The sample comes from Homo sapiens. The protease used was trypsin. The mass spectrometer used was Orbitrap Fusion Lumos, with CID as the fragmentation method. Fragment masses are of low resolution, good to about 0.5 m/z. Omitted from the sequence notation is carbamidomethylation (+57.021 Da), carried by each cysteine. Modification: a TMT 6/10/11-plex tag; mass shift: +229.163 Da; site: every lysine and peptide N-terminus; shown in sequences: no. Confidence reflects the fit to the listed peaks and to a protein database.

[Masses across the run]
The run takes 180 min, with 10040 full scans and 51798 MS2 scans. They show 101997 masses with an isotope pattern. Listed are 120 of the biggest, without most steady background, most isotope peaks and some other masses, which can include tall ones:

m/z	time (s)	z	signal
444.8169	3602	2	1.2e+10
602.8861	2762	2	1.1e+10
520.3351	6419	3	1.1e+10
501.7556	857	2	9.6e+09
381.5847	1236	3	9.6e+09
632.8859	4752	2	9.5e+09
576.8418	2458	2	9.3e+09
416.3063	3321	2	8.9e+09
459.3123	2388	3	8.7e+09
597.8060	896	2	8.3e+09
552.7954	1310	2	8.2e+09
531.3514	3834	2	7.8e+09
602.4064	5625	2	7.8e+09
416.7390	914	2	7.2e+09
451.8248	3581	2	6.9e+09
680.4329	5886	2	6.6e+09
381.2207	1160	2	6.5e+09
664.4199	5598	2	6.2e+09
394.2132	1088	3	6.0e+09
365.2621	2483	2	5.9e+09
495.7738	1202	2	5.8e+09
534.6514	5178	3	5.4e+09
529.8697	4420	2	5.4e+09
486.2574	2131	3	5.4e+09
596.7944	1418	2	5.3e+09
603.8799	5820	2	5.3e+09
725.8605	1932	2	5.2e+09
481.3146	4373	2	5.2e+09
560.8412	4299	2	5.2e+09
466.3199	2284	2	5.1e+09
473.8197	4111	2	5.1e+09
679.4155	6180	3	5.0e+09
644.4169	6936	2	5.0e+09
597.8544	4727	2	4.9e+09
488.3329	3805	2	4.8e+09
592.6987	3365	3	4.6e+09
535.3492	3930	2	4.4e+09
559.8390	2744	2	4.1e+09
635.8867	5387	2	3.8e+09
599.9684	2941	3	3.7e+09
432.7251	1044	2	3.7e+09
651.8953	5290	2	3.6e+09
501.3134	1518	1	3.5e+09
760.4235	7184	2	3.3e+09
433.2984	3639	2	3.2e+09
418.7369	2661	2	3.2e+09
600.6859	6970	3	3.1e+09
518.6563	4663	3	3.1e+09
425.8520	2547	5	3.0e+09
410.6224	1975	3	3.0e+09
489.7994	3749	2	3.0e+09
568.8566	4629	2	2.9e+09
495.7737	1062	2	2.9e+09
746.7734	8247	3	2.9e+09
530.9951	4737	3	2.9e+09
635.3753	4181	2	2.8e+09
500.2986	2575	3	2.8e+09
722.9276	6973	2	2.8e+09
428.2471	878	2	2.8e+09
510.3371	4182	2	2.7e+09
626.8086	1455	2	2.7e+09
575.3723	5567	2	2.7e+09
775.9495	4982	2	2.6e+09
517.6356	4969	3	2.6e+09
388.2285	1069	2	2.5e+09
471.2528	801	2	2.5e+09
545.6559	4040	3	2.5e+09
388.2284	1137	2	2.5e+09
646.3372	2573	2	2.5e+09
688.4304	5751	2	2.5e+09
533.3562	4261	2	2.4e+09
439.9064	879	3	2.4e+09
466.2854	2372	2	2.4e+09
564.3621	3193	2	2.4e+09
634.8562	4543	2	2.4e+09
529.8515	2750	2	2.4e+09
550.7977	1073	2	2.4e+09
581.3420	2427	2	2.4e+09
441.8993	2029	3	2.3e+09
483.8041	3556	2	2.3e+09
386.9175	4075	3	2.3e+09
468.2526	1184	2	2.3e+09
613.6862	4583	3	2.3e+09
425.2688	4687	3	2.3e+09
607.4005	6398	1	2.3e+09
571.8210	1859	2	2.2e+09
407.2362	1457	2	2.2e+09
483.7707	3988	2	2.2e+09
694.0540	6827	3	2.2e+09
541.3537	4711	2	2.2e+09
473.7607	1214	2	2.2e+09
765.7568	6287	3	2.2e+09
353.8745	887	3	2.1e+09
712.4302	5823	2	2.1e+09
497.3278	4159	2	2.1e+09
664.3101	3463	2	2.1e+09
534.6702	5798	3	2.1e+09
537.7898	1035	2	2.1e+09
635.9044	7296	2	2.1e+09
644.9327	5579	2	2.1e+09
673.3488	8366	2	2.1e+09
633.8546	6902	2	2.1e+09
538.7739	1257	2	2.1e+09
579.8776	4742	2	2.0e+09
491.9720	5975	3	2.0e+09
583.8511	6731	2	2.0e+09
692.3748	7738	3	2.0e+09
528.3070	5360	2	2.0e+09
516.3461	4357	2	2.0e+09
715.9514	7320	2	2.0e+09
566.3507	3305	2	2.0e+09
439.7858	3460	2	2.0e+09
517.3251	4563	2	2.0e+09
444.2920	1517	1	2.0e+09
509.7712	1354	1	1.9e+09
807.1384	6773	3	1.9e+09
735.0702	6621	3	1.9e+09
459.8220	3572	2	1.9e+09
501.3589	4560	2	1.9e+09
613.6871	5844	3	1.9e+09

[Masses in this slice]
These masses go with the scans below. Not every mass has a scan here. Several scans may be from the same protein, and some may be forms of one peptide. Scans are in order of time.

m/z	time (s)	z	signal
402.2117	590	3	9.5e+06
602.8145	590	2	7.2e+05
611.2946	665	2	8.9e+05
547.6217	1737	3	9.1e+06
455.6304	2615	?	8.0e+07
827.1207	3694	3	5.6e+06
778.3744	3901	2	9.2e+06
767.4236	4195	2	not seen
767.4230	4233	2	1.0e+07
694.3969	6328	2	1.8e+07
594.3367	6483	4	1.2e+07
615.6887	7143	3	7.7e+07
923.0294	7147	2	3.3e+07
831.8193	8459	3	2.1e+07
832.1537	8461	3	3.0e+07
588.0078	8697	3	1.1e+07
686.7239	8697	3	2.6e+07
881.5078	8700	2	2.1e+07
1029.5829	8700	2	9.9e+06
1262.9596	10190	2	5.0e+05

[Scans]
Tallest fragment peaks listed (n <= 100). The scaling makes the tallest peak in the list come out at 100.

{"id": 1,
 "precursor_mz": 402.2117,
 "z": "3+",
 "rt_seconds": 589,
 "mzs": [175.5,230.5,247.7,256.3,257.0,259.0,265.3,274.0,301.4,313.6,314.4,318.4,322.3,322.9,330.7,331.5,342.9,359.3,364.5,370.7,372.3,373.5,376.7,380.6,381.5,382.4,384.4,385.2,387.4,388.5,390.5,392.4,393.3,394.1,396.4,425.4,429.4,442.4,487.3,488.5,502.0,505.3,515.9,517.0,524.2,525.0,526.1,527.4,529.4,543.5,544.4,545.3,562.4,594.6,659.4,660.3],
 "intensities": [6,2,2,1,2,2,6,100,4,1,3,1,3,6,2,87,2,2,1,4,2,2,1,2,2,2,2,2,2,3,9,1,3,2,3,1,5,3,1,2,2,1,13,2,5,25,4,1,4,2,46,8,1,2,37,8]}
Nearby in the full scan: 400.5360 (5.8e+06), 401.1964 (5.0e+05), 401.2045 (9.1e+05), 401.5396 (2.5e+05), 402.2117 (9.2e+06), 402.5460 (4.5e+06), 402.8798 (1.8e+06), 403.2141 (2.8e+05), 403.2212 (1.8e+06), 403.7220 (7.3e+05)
Peak identities: y4++ 274.0, b1 +A 301.4, b2 +Q 429.4, b3 +D 544.4, b4 +D 659.4, b7++ +SQR 515.9, y3-NH3 442.4, y2 or y5++ 331.5, b3 isotope 545.3, b4 isotope 660.3
Proposed peptide: AQDDSQRR, probability 0.99

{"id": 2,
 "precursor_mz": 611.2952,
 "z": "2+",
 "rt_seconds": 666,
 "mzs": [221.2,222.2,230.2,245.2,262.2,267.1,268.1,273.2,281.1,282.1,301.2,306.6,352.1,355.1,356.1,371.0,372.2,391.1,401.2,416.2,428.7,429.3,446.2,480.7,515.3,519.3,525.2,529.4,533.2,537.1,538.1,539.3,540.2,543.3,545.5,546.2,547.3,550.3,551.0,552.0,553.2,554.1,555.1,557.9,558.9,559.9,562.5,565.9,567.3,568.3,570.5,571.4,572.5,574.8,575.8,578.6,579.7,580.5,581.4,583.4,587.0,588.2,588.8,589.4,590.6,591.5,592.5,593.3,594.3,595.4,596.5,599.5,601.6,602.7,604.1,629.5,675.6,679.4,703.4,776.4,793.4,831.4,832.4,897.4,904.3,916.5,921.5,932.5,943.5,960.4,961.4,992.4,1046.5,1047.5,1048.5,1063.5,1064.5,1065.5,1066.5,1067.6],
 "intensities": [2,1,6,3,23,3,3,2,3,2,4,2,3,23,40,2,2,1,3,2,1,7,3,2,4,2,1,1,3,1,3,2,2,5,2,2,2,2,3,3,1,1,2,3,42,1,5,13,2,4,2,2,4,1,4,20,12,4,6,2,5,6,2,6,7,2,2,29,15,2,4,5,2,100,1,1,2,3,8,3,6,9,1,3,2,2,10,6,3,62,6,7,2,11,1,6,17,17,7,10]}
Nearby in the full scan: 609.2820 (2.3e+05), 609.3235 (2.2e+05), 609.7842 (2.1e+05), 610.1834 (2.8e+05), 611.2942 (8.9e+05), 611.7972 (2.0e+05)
Peak identities: y2 +SR 262.2, y5 +CQE 679.4, y6 +N 793.4, y7 +Q 921.5, b1 +A 301.2, b2 +Q 429.3, b3 +N 543.3, b4 +C 703.4, b5 +Q 831.4, b6 +E 960.4, b7 +S 1047.5, y2-NH3 245.2, y6-NH3 776.4, y7-NH3 904.3, b6-NH3 943.5, a1 273.2, a2 401.2, a3 515.3, a6 932.5, prec-H2O++ 602.7, b5 isotope 832.4, b6 isotope 961.4, b7 isotope 1048.5
Proposed peptide: AQNCQESR, probability 0.99

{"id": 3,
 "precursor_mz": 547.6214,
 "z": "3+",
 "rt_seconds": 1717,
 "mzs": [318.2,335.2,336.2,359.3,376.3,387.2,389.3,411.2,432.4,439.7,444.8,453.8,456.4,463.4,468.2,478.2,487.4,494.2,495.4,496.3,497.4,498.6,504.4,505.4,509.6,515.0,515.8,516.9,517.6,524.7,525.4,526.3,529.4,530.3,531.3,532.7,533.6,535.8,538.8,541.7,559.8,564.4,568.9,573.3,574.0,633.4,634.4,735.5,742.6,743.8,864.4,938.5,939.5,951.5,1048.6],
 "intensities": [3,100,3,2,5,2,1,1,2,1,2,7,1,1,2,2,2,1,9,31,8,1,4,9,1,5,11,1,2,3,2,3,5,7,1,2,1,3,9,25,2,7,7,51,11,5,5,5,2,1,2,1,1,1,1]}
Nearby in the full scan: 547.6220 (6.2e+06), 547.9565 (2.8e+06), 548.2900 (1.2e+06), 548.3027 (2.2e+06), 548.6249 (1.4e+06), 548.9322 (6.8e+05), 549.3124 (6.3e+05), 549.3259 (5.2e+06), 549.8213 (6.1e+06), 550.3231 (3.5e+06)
Peak identities: y1 +K 376.3, y2 +E 505.4, y3 +E 634.4, y4 +T 735.5, y6 +SE 951.5, y8++ +PP 573.3, b2 +EH 496.3, b6++ 453.8, b7++ +T 504.4, b8++ +E 568.9, y7-H2O++ 515.8, y8-H2O++ 564.4, b7-H2O++ 495.4, prec-H2O+++ 541.7, b2 isotope 497.4
Proposed peptide: EHPPSETEEK, probability 0.99

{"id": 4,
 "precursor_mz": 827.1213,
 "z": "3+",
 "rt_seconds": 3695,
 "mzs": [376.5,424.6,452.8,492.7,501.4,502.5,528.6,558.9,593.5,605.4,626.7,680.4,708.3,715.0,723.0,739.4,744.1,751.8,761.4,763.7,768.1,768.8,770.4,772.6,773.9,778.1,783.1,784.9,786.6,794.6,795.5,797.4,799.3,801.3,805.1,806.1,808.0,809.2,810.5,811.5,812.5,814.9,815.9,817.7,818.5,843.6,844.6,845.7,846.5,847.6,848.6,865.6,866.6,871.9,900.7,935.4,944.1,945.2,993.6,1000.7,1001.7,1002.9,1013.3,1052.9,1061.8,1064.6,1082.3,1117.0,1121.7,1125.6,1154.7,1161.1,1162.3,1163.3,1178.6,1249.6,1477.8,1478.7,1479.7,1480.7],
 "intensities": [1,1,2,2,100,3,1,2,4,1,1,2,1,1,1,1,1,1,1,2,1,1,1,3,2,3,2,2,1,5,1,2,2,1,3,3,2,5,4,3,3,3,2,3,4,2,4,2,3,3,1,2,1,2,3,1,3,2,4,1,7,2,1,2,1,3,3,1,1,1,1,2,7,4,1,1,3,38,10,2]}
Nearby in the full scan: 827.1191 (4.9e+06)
Peak identities: y5 1001.7, y5++ 501.4, y15++ 843.6, y17++ +GG 900.7, y18++ +S 944.1, y20++ +YL 1082.3, b3 +SYL 593.5, b4 +S 680.4, b6 +GG 794.6, b9 +AGA 993.6, b10 +A 1064.6, b12 +GG 1178.6, b16 1478.7, b6 isotope 795.5, b16 isotope 1479.7
Proposed peptide: SYLSGGAGAAGGGGADPGNKK, probability 0.99

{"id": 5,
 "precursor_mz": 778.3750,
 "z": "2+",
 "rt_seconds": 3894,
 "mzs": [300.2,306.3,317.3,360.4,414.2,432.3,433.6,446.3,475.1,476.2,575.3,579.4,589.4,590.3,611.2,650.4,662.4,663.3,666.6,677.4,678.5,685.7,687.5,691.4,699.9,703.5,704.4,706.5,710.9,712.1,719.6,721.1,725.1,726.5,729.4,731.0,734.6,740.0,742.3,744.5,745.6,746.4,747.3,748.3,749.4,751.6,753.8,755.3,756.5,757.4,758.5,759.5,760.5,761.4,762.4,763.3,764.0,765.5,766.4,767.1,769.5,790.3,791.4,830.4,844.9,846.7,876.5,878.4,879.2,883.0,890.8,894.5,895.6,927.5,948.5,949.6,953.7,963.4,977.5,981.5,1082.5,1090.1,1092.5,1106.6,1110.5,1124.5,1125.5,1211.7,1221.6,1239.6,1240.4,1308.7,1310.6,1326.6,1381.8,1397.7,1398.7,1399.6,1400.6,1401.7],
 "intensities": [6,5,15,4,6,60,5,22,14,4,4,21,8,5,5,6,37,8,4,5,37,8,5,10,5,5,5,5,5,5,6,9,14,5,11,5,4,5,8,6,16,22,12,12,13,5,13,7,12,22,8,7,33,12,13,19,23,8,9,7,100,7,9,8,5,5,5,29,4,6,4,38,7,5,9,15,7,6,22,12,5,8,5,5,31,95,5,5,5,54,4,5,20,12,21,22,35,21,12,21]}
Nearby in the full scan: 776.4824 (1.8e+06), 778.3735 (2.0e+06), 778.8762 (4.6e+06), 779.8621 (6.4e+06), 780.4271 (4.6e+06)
Peak identities: y4 446.3, y5 +E 575.3, y6 +S 662.4, y7 +E 791.4, y8 +S 878.4, y9 +V 977.5, y10 +F 1124.5, y11 +D 1239.6, b2 +SD 432.3, b3 +F 579.4, b4 +V 678.5, b5 +S 765.5, b6 +E 894.5, b7 +S 981.5, b8 +E 1110.5, b10 +EA 1310.6, b11 +A 1381.8, y3-NH3 300.2, y10-H2O 1106.6, b2-H2O 414.2, b6-H2O 876.5, b7-H2O 963.4, b8-H2O 1092.5, a4 650.4, a8 1082.5, y3 or b1 317.3, prec-H2O++ 769.5, y6 isotope 663.3, b6 isotope 895.6, y10 isotope 1125.5, y11 isotope 1240.4
Proposed peptide: SDFVSESEEAAR, probability 0.99

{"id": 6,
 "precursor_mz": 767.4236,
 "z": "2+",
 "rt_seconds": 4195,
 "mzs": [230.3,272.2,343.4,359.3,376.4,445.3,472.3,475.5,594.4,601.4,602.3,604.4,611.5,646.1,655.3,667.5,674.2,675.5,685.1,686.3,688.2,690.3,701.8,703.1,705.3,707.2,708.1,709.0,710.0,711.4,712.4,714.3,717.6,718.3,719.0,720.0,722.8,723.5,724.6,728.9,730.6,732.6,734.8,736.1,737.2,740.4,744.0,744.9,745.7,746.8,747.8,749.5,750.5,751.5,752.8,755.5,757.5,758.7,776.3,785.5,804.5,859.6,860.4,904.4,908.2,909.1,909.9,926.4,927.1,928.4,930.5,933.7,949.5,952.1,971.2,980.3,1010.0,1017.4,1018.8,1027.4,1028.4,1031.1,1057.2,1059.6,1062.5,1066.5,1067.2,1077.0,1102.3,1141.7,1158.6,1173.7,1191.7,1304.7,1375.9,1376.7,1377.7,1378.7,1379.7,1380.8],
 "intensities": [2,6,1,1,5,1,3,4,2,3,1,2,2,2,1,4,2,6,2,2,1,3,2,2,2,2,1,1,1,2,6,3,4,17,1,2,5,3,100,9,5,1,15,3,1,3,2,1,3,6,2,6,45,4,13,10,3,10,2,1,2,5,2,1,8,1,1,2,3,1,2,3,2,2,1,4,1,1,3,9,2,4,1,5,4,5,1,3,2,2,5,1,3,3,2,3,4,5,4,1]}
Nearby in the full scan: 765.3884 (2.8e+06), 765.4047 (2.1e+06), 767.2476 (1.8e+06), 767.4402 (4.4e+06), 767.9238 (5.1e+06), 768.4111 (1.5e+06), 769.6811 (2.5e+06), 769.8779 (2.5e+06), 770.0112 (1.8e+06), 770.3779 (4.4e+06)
Peak identities: y1 +K 376.4, y2 +V 475.5, y4 +AE 675.5, y5 +E 804.5, y6 +E 933.7, y8 +EE 1191.7, b2 +LE 472.3, b3 +E 601.4, b4 +E 730.6, b5 +E 859.6, b7 +AE 1059.6, b8 +V 1158.6, b4-H2O 712.4, prec-H2O++ 758.7, b3 isotope 602.3, b5 isotope 860.4
Proposed peptide: LEEEEAEVK, probability 0.90

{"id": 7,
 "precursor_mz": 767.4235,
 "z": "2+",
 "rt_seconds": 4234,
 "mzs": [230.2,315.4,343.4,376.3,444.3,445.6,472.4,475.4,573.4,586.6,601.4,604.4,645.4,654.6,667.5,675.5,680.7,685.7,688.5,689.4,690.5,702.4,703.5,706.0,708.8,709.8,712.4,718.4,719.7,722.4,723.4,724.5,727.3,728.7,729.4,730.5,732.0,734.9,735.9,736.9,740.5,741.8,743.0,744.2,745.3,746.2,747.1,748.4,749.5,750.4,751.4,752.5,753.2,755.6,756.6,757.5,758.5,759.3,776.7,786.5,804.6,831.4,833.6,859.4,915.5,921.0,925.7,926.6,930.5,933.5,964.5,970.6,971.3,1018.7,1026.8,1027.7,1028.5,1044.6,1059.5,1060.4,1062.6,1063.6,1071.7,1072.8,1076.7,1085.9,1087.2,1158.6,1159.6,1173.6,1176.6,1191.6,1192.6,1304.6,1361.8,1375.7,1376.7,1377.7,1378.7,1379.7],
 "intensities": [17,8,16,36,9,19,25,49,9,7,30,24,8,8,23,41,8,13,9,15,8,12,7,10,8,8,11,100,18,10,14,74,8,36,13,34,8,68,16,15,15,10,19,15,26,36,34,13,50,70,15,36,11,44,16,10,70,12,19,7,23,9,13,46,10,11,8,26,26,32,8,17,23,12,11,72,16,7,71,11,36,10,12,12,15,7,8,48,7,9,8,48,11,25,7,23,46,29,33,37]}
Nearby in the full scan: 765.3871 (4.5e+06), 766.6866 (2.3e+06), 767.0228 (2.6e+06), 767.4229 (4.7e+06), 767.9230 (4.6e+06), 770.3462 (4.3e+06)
Same precursor as scan 6. Recurring here: that scan's b7, b8, y1, y2, y4, y5, y6 and y8.
Peak identities: y1 +K 376.3, y2 +V 475.4, y3 +E 604.4, y4 +A 675.5, y5 +E 804.6, y6 +E 933.5, y7 +E 1062.6, y8 +E 1191.6, b1 +L 343.4, b2 +E 472.4, b3 +E 601.4, b4 +E 730.5, b5 +E 859.4, b6 +A 930.5, b7 +E 1059.5, b8 +V 1158.6, y3-H2O 586.6, y5-H2O 786.5, y6-H2O 915.5, y7-H2O 1044.6, y8-H2O 1173.6, b4-H2O 712.4, a1 315.4, a2 444.3, a3 573.4, a5 831.4, prec-H2O++ 758.5, b7 isotope 1060.4, y7 isotope 1063.6, b8 isotope 1159.6, y8 isotope 1192.6
Proposed peptide: LEEEEAEVK, probability 0.99

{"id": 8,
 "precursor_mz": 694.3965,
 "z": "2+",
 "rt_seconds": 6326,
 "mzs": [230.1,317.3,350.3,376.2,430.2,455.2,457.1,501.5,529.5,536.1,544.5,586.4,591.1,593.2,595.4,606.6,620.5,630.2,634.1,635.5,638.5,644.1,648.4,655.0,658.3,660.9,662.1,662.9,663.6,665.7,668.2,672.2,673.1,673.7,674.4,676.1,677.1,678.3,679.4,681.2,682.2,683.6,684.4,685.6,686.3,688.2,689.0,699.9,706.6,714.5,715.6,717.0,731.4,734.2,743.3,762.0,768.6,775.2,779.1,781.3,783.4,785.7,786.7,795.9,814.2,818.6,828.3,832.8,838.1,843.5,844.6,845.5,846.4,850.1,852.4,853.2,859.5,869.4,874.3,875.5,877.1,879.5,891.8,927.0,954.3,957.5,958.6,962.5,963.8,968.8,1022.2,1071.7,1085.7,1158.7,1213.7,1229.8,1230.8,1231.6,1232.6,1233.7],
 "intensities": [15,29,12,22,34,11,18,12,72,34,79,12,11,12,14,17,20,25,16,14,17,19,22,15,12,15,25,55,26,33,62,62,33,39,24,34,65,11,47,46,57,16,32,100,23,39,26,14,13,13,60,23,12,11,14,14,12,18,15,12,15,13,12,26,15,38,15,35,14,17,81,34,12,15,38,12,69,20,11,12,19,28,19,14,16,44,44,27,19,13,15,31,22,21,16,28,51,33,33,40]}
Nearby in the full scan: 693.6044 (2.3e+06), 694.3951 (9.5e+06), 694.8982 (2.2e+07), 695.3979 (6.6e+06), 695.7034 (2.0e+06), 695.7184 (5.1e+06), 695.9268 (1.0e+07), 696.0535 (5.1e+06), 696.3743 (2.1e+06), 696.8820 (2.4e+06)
Peak identities: y4 544.5, y5 +E 673.7, y6 +W 859.5, y7 +V 958.6, y8 +L 1071.7, b1 +S 317.3, b3 +LV 529.5, b4 +W 715.6, b5 +E 844.6, b6 +L 957.5, b7 +Q 1085.7, b8 +Q 1213.7, a3 501.5, b2 or y6++ 430.2, prec-H2O++ 685.6, b5 isotope 845.5
Proposed peptide: SLVWELQQR, probability 0.99

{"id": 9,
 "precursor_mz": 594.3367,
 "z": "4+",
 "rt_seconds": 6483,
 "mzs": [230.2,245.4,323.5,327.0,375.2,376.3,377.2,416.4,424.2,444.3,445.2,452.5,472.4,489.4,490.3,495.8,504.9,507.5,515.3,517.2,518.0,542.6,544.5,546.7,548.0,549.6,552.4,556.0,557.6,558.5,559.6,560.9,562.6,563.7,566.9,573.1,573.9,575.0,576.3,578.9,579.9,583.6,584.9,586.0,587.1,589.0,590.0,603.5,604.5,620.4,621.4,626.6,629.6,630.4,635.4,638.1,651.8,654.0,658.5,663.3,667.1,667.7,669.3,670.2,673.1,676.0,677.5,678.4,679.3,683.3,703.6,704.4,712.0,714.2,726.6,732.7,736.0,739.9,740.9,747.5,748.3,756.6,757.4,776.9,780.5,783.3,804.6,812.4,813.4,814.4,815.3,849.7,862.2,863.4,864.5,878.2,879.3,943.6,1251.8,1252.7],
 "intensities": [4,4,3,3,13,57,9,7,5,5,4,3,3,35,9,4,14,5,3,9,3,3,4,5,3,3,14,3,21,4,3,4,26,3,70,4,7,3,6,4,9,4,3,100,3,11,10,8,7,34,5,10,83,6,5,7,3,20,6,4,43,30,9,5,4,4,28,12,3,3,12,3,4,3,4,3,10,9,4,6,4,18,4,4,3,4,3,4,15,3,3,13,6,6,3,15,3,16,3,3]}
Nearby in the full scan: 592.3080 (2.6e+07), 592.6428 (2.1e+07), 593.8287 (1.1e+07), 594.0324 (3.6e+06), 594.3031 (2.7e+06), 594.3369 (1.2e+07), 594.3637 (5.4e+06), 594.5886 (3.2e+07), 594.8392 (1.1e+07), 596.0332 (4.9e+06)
Peak identities: y1 +K 376.3, y2 +I 489.4, y3 +M 620.4, y4 +G 677.5, y5 +W 863.4, y9 1251.8, y9++ 626.6, y11++ +NK 862.2, y13+++ +VH 654.0, b2 +GE 416.4, b3 +V 515.3, b6++ +HNK 562.6, b10++ 756.6, b10+++ 504.9, b11++ +W 849.7, b11+++ 566.9, b12++ +G 878.2, b12+++ 586.0, b13++ +M 943.6, b13+++ 629.6, b14+++ +I 667.1, y1 isotope 377.2, y2 isotope 490.3, y3 isotope 621.4, y4 isotope 678.4, y5 isotope 864.5, y9 isotope 1252.7
Proposed peptide: GEVHNKPSGFWGMIK, probability 0.99

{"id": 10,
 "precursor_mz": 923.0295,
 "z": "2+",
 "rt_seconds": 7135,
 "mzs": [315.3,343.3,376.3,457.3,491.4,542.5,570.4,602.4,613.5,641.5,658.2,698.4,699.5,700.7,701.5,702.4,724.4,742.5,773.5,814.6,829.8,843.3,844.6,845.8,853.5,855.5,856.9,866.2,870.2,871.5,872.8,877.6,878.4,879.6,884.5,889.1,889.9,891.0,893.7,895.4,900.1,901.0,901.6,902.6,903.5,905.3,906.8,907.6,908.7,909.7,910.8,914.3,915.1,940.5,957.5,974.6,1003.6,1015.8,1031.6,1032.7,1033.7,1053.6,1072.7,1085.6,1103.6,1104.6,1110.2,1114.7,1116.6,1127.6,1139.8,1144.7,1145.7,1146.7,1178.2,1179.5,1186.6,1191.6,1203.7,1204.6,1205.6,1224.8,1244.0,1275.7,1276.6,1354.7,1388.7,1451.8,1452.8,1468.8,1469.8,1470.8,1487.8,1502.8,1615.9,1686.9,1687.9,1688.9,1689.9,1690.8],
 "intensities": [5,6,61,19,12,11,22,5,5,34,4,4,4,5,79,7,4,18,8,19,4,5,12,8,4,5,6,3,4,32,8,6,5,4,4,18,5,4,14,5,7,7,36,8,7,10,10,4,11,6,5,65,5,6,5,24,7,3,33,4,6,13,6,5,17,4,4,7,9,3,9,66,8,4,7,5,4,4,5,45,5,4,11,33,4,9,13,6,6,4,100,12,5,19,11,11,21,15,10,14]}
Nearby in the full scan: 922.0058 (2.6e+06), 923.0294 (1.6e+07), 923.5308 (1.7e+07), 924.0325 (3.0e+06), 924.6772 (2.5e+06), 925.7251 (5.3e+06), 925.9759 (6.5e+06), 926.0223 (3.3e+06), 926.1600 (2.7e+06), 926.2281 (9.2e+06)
Peak identities: y1 +K 376.3, y2 +D 491.4, y4 +PL 701.5, y5 +L 814.6, y6 +C 974.6, y7 +E 1103.6, y8 +T 1204.6, y9 +A 1275.7, y10 +L 1388.7, y11 +N 1502.8, b1 +L 343.3, b2 +N 457.3, b3 +L 570.4, b4 +A 641.5, b5 +T 742.5, b6 +E 871.5, b7 +C 1031.6, b8 +L 1144.7, b10 +PL 1354.7, b11 +D 1469.8, y7-H2O 1085.6, y8-H2O 1186.6, b5-H2O 724.4, b6-H2O 853.5, b8-NH3 1127.6, b9-NH3 1224.8, b11-H2O 1451.8, a1 315.3, a3 542.5, a4 613.5, a7 1003.6, prec-H2O++ 914.3, y4 isotope 702.4, b7 isotope 1032.7, y7 isotope 1104.6, b8 isotope 1145.7, y8 isotope 1205.6, y9 isotope 1276.6, b11 isotope 1470.8
Proposed peptide: LNLATECLPLDK, probability 0.99

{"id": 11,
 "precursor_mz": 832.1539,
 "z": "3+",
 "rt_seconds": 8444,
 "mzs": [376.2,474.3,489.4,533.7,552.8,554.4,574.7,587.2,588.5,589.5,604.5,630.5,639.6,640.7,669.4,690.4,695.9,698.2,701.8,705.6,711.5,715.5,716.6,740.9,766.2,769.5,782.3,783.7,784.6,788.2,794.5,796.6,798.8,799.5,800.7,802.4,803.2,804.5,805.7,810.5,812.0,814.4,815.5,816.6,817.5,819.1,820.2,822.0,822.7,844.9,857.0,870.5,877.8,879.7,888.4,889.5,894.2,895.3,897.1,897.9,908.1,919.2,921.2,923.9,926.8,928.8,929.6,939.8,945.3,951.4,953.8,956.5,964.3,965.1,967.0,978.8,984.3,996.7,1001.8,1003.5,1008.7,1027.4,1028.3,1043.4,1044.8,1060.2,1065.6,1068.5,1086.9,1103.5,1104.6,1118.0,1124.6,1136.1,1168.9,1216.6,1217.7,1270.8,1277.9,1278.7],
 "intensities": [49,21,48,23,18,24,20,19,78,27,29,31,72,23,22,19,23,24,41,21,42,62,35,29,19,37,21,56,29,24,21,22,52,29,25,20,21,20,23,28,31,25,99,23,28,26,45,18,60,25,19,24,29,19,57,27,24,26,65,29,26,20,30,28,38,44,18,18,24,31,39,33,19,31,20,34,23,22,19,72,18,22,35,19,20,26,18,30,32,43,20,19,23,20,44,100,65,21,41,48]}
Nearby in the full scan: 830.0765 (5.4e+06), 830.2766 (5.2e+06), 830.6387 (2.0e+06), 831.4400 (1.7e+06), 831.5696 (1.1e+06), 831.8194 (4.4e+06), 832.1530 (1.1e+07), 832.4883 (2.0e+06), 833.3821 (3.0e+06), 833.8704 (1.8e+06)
Peak identities: y1 +K 376.2, y2 +L 489.4, y3 +V 588.5, y4 +I 701.8, y5 +N 815.5, y6 +I 928.8, y7 +H 1065.6, y9 +PD 1277.9, y9++ 639.6, y10++ +L 695.9, y11++ +F 769.5, y16++ 1068.5, b2 +ED 474.3, b3 +I 587.2, b6 +QIQ 956.5, b7 +F 1103.5, b8 +L 1216.6, b11++ +PDH 783.7, b13++ +IN 897.1, b14++ +I 953.8, b15++ +V 1003.5, b5-H2O 810.5, y3 isotope 589.5, y5 isotope 816.6, b7 isotope 1104.6, b8 isotope 1217.7
Proposed peptide: EDIQIQFLPDHINIVLK selected as M+1, probability 0.95

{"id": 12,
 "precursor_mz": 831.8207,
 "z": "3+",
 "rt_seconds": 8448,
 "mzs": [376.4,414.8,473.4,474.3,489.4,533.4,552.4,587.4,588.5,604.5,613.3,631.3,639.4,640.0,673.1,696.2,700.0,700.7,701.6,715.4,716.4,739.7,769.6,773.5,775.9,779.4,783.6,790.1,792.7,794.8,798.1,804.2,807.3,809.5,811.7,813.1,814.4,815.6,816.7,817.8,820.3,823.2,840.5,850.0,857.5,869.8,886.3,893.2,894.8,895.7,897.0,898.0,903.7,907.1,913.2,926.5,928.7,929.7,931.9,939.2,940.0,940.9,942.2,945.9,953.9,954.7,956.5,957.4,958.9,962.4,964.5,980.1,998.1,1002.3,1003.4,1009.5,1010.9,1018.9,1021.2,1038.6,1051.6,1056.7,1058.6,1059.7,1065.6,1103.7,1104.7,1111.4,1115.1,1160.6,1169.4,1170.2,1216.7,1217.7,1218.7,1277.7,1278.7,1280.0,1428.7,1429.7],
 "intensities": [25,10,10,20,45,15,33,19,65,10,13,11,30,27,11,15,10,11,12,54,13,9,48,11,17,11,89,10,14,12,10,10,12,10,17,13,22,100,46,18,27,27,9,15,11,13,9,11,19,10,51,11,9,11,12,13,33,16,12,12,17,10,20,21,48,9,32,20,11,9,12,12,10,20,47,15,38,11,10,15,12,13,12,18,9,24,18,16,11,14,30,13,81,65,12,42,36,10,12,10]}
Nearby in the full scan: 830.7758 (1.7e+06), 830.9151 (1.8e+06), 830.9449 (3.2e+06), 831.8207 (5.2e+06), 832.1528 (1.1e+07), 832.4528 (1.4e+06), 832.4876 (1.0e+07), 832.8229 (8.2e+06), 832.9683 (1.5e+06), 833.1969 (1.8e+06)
Peak identities: y1 +K 376.4, y2 +L 489.4, y3 +V 588.5, y4 +I 701.6, y5 +N 815.6, y6 +I 928.7, y7 +H 1065.6, y9 +PD 1277.7, y9++ 639.4, y10++ +L 696.2, y11++ +F 769.6, y15++ 1010.9, b2 +ED 474.3, b3 +I 587.4, b4 +Q 715.4, b6 +IQ 956.5, b7 +F 1103.7, b7++ 552.4, b8 +L 1216.7, b10 +PD 1428.7, b11++ +H 783.6, b13++ +IN 897.0, b15++ +IV 1003.4, b14++ or y14++ 953.9, b4 isotope 716.4, y5 isotope 816.7, y6 isotope 929.7, b6 isotope 957.4, b7 isotope 1104.7, b8 isotope 1217.7, y9 isotope 1278.7, b10 isotope 1429.7
Proposed peptide: EDIQIQFLPDHINIVLK, probability 0.99

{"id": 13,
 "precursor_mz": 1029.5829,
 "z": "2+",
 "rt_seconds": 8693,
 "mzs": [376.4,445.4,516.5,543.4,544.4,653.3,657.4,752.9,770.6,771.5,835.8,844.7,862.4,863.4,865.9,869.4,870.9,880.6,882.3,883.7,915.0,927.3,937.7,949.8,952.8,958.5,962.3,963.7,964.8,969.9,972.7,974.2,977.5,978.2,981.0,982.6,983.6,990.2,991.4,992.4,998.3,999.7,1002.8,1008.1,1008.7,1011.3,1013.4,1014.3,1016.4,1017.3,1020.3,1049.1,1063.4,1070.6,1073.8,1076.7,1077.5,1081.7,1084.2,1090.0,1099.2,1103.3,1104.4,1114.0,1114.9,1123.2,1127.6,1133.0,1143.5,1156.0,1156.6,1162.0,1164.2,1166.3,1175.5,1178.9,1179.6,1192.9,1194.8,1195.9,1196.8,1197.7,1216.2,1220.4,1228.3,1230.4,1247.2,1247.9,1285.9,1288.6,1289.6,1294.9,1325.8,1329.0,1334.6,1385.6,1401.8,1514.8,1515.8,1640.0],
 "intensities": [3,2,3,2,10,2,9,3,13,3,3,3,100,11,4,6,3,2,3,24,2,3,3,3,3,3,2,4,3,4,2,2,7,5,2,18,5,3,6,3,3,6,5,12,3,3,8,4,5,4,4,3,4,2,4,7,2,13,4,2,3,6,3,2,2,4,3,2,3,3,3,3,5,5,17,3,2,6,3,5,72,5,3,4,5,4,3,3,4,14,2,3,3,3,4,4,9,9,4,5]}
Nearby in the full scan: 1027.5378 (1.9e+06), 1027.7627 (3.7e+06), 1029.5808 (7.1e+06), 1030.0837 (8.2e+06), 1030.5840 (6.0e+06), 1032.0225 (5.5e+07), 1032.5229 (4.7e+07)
Peak identities: y7 862.4, y8 +D 977.5, y10 +VV 1175.5, y11 +L 1288.6, y12 +L 1401.8, y13 +L 1514.8, b3 +SAG 445.4, b4 +V 544.4, b5 +L 657.4, b6 +L 770.6, b7 +L 883.7, b8 +V 982.6, b9 +V 1081.7, b10 +D 1196.8, b14 1640.0, b6 isotope 771.5, y7 isotope 863.4, b8 isotope 983.6, b10 isotope 1197.7, y11 isotope 1289.6, y13 isotope 1515.8
Proposed peptide: SAGVLLLVVDPCSVPFR, probability 0.99

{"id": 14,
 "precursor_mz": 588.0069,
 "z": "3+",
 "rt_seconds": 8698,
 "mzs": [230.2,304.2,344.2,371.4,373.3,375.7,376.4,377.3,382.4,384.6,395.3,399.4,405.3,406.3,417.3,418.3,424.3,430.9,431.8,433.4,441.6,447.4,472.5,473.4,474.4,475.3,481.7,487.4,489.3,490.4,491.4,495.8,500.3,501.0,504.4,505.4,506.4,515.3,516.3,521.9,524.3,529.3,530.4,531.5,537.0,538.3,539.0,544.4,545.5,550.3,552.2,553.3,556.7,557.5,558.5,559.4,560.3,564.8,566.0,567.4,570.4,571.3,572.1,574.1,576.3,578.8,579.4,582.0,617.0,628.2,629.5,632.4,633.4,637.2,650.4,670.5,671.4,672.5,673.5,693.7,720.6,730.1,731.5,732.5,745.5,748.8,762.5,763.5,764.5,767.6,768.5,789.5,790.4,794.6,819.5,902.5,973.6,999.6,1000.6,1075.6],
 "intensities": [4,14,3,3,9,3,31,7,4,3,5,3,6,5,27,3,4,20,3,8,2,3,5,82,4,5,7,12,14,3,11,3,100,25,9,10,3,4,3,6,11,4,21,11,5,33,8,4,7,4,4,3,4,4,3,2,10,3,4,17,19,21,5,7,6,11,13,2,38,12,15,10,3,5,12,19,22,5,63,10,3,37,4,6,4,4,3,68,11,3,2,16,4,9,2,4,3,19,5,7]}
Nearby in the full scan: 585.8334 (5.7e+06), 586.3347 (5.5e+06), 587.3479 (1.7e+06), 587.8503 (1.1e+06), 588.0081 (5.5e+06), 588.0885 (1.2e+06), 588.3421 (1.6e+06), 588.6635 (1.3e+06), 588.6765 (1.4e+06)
Peak identities: y2 +ER 304.2, y3 +L 417.3, y4 +L 530.4, y5 +V 629.5, y6 +C 789.5, y6++ 395.3, y7 +L 902.5, y8 +P 999.6, y8++ 500.3, b4 650.4, b5 +L 763.5, b6++ +P 430.9, b7 +L 973.6, b7++ 487.4, b8++ +C 567.4, b9++ +V 617.0, b10++ +L 673.5, b11++ +L 730.1, b12++ +E 794.6, y8-H2O++ 491.4, b4-H2O 632.4, b5-H2O 745.5, y3 isotope 418.3, b4-H2O isotope 633.4, b5 isotope 764.5, y6 isotope 790.4, y8 isotope 1000.6
Proposed peptide: LYGSLPLCVLLER, probability 0.99

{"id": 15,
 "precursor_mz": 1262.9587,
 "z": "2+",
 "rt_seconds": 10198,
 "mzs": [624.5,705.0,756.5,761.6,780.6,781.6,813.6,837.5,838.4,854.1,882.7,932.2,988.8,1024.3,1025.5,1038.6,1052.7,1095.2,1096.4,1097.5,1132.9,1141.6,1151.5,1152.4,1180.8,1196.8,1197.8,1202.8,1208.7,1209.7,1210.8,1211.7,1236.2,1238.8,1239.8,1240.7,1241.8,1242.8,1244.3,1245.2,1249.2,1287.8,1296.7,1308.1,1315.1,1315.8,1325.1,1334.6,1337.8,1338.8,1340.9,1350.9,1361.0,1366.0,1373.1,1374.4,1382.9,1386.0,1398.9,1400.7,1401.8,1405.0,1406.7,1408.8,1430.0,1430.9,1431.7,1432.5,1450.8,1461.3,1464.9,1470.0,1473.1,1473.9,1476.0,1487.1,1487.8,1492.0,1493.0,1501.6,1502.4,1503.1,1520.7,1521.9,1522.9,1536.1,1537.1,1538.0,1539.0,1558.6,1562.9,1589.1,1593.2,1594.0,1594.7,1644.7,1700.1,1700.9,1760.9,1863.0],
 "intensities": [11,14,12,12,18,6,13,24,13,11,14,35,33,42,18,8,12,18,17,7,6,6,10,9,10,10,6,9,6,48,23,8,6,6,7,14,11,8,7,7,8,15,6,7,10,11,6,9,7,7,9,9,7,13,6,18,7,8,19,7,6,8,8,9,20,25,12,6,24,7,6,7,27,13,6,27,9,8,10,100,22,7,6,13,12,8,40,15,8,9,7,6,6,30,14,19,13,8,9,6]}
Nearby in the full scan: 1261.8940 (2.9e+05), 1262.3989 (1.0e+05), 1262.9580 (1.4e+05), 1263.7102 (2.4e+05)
Peak identities: none made
Proposed peptide: unknown

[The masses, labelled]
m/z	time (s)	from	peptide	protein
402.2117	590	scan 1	AQDDSQRR	GPATCH8
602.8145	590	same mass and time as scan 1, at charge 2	AQDDSQRR	GPATCH8
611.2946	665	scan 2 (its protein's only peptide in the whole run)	AQNCQESR	CWF19L2 (rests on one peptide)
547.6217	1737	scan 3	EHPPSETEEK	MLYCD
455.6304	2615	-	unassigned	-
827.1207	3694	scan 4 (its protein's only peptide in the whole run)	SYLSGGAGAAGGGGADPGNKK	YY1 (rests on one peptide)
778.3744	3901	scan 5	SDFVSESEEAAR	TEP1
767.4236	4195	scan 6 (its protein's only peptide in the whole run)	LEEEEAEVK	BRD8 (rests on one peptide)
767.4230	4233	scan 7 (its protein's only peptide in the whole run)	LEEEEAEVK	BRD8 (rests on one peptide)
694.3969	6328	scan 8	SLVWELQQR	TEP1
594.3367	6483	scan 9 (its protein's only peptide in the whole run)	GEVHNKPSGFWGMIK	GPR89A (rests on one peptide)
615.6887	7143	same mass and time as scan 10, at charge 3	LNLATECLPLDK	TRMT10C
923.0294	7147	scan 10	LNLATECLPLDK	TRMT10C
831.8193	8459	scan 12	EDIQIQFLPDHINIVLK	NUDCD1
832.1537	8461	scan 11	EDIQIQFLPDHINIVLK selected as M+1	NUDCD1
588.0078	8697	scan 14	LYGSLPLCVLLER	RCE1
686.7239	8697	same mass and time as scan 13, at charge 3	SAGVLLLVVDPCSVPFR	CEMIP2
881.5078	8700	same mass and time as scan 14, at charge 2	LYGSLPLCVLLER	RCE1
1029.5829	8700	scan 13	SAGVLLLVVDPCSVPFR	CEMIP2
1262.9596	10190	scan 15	unassigned	-

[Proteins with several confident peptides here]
- Scans 5 and 8: 2 peptides of Telomerase protein component 1 (TEP1, Q99973). These scans cover residues 1044-1055 and 1238-1246 of its 2627 residues.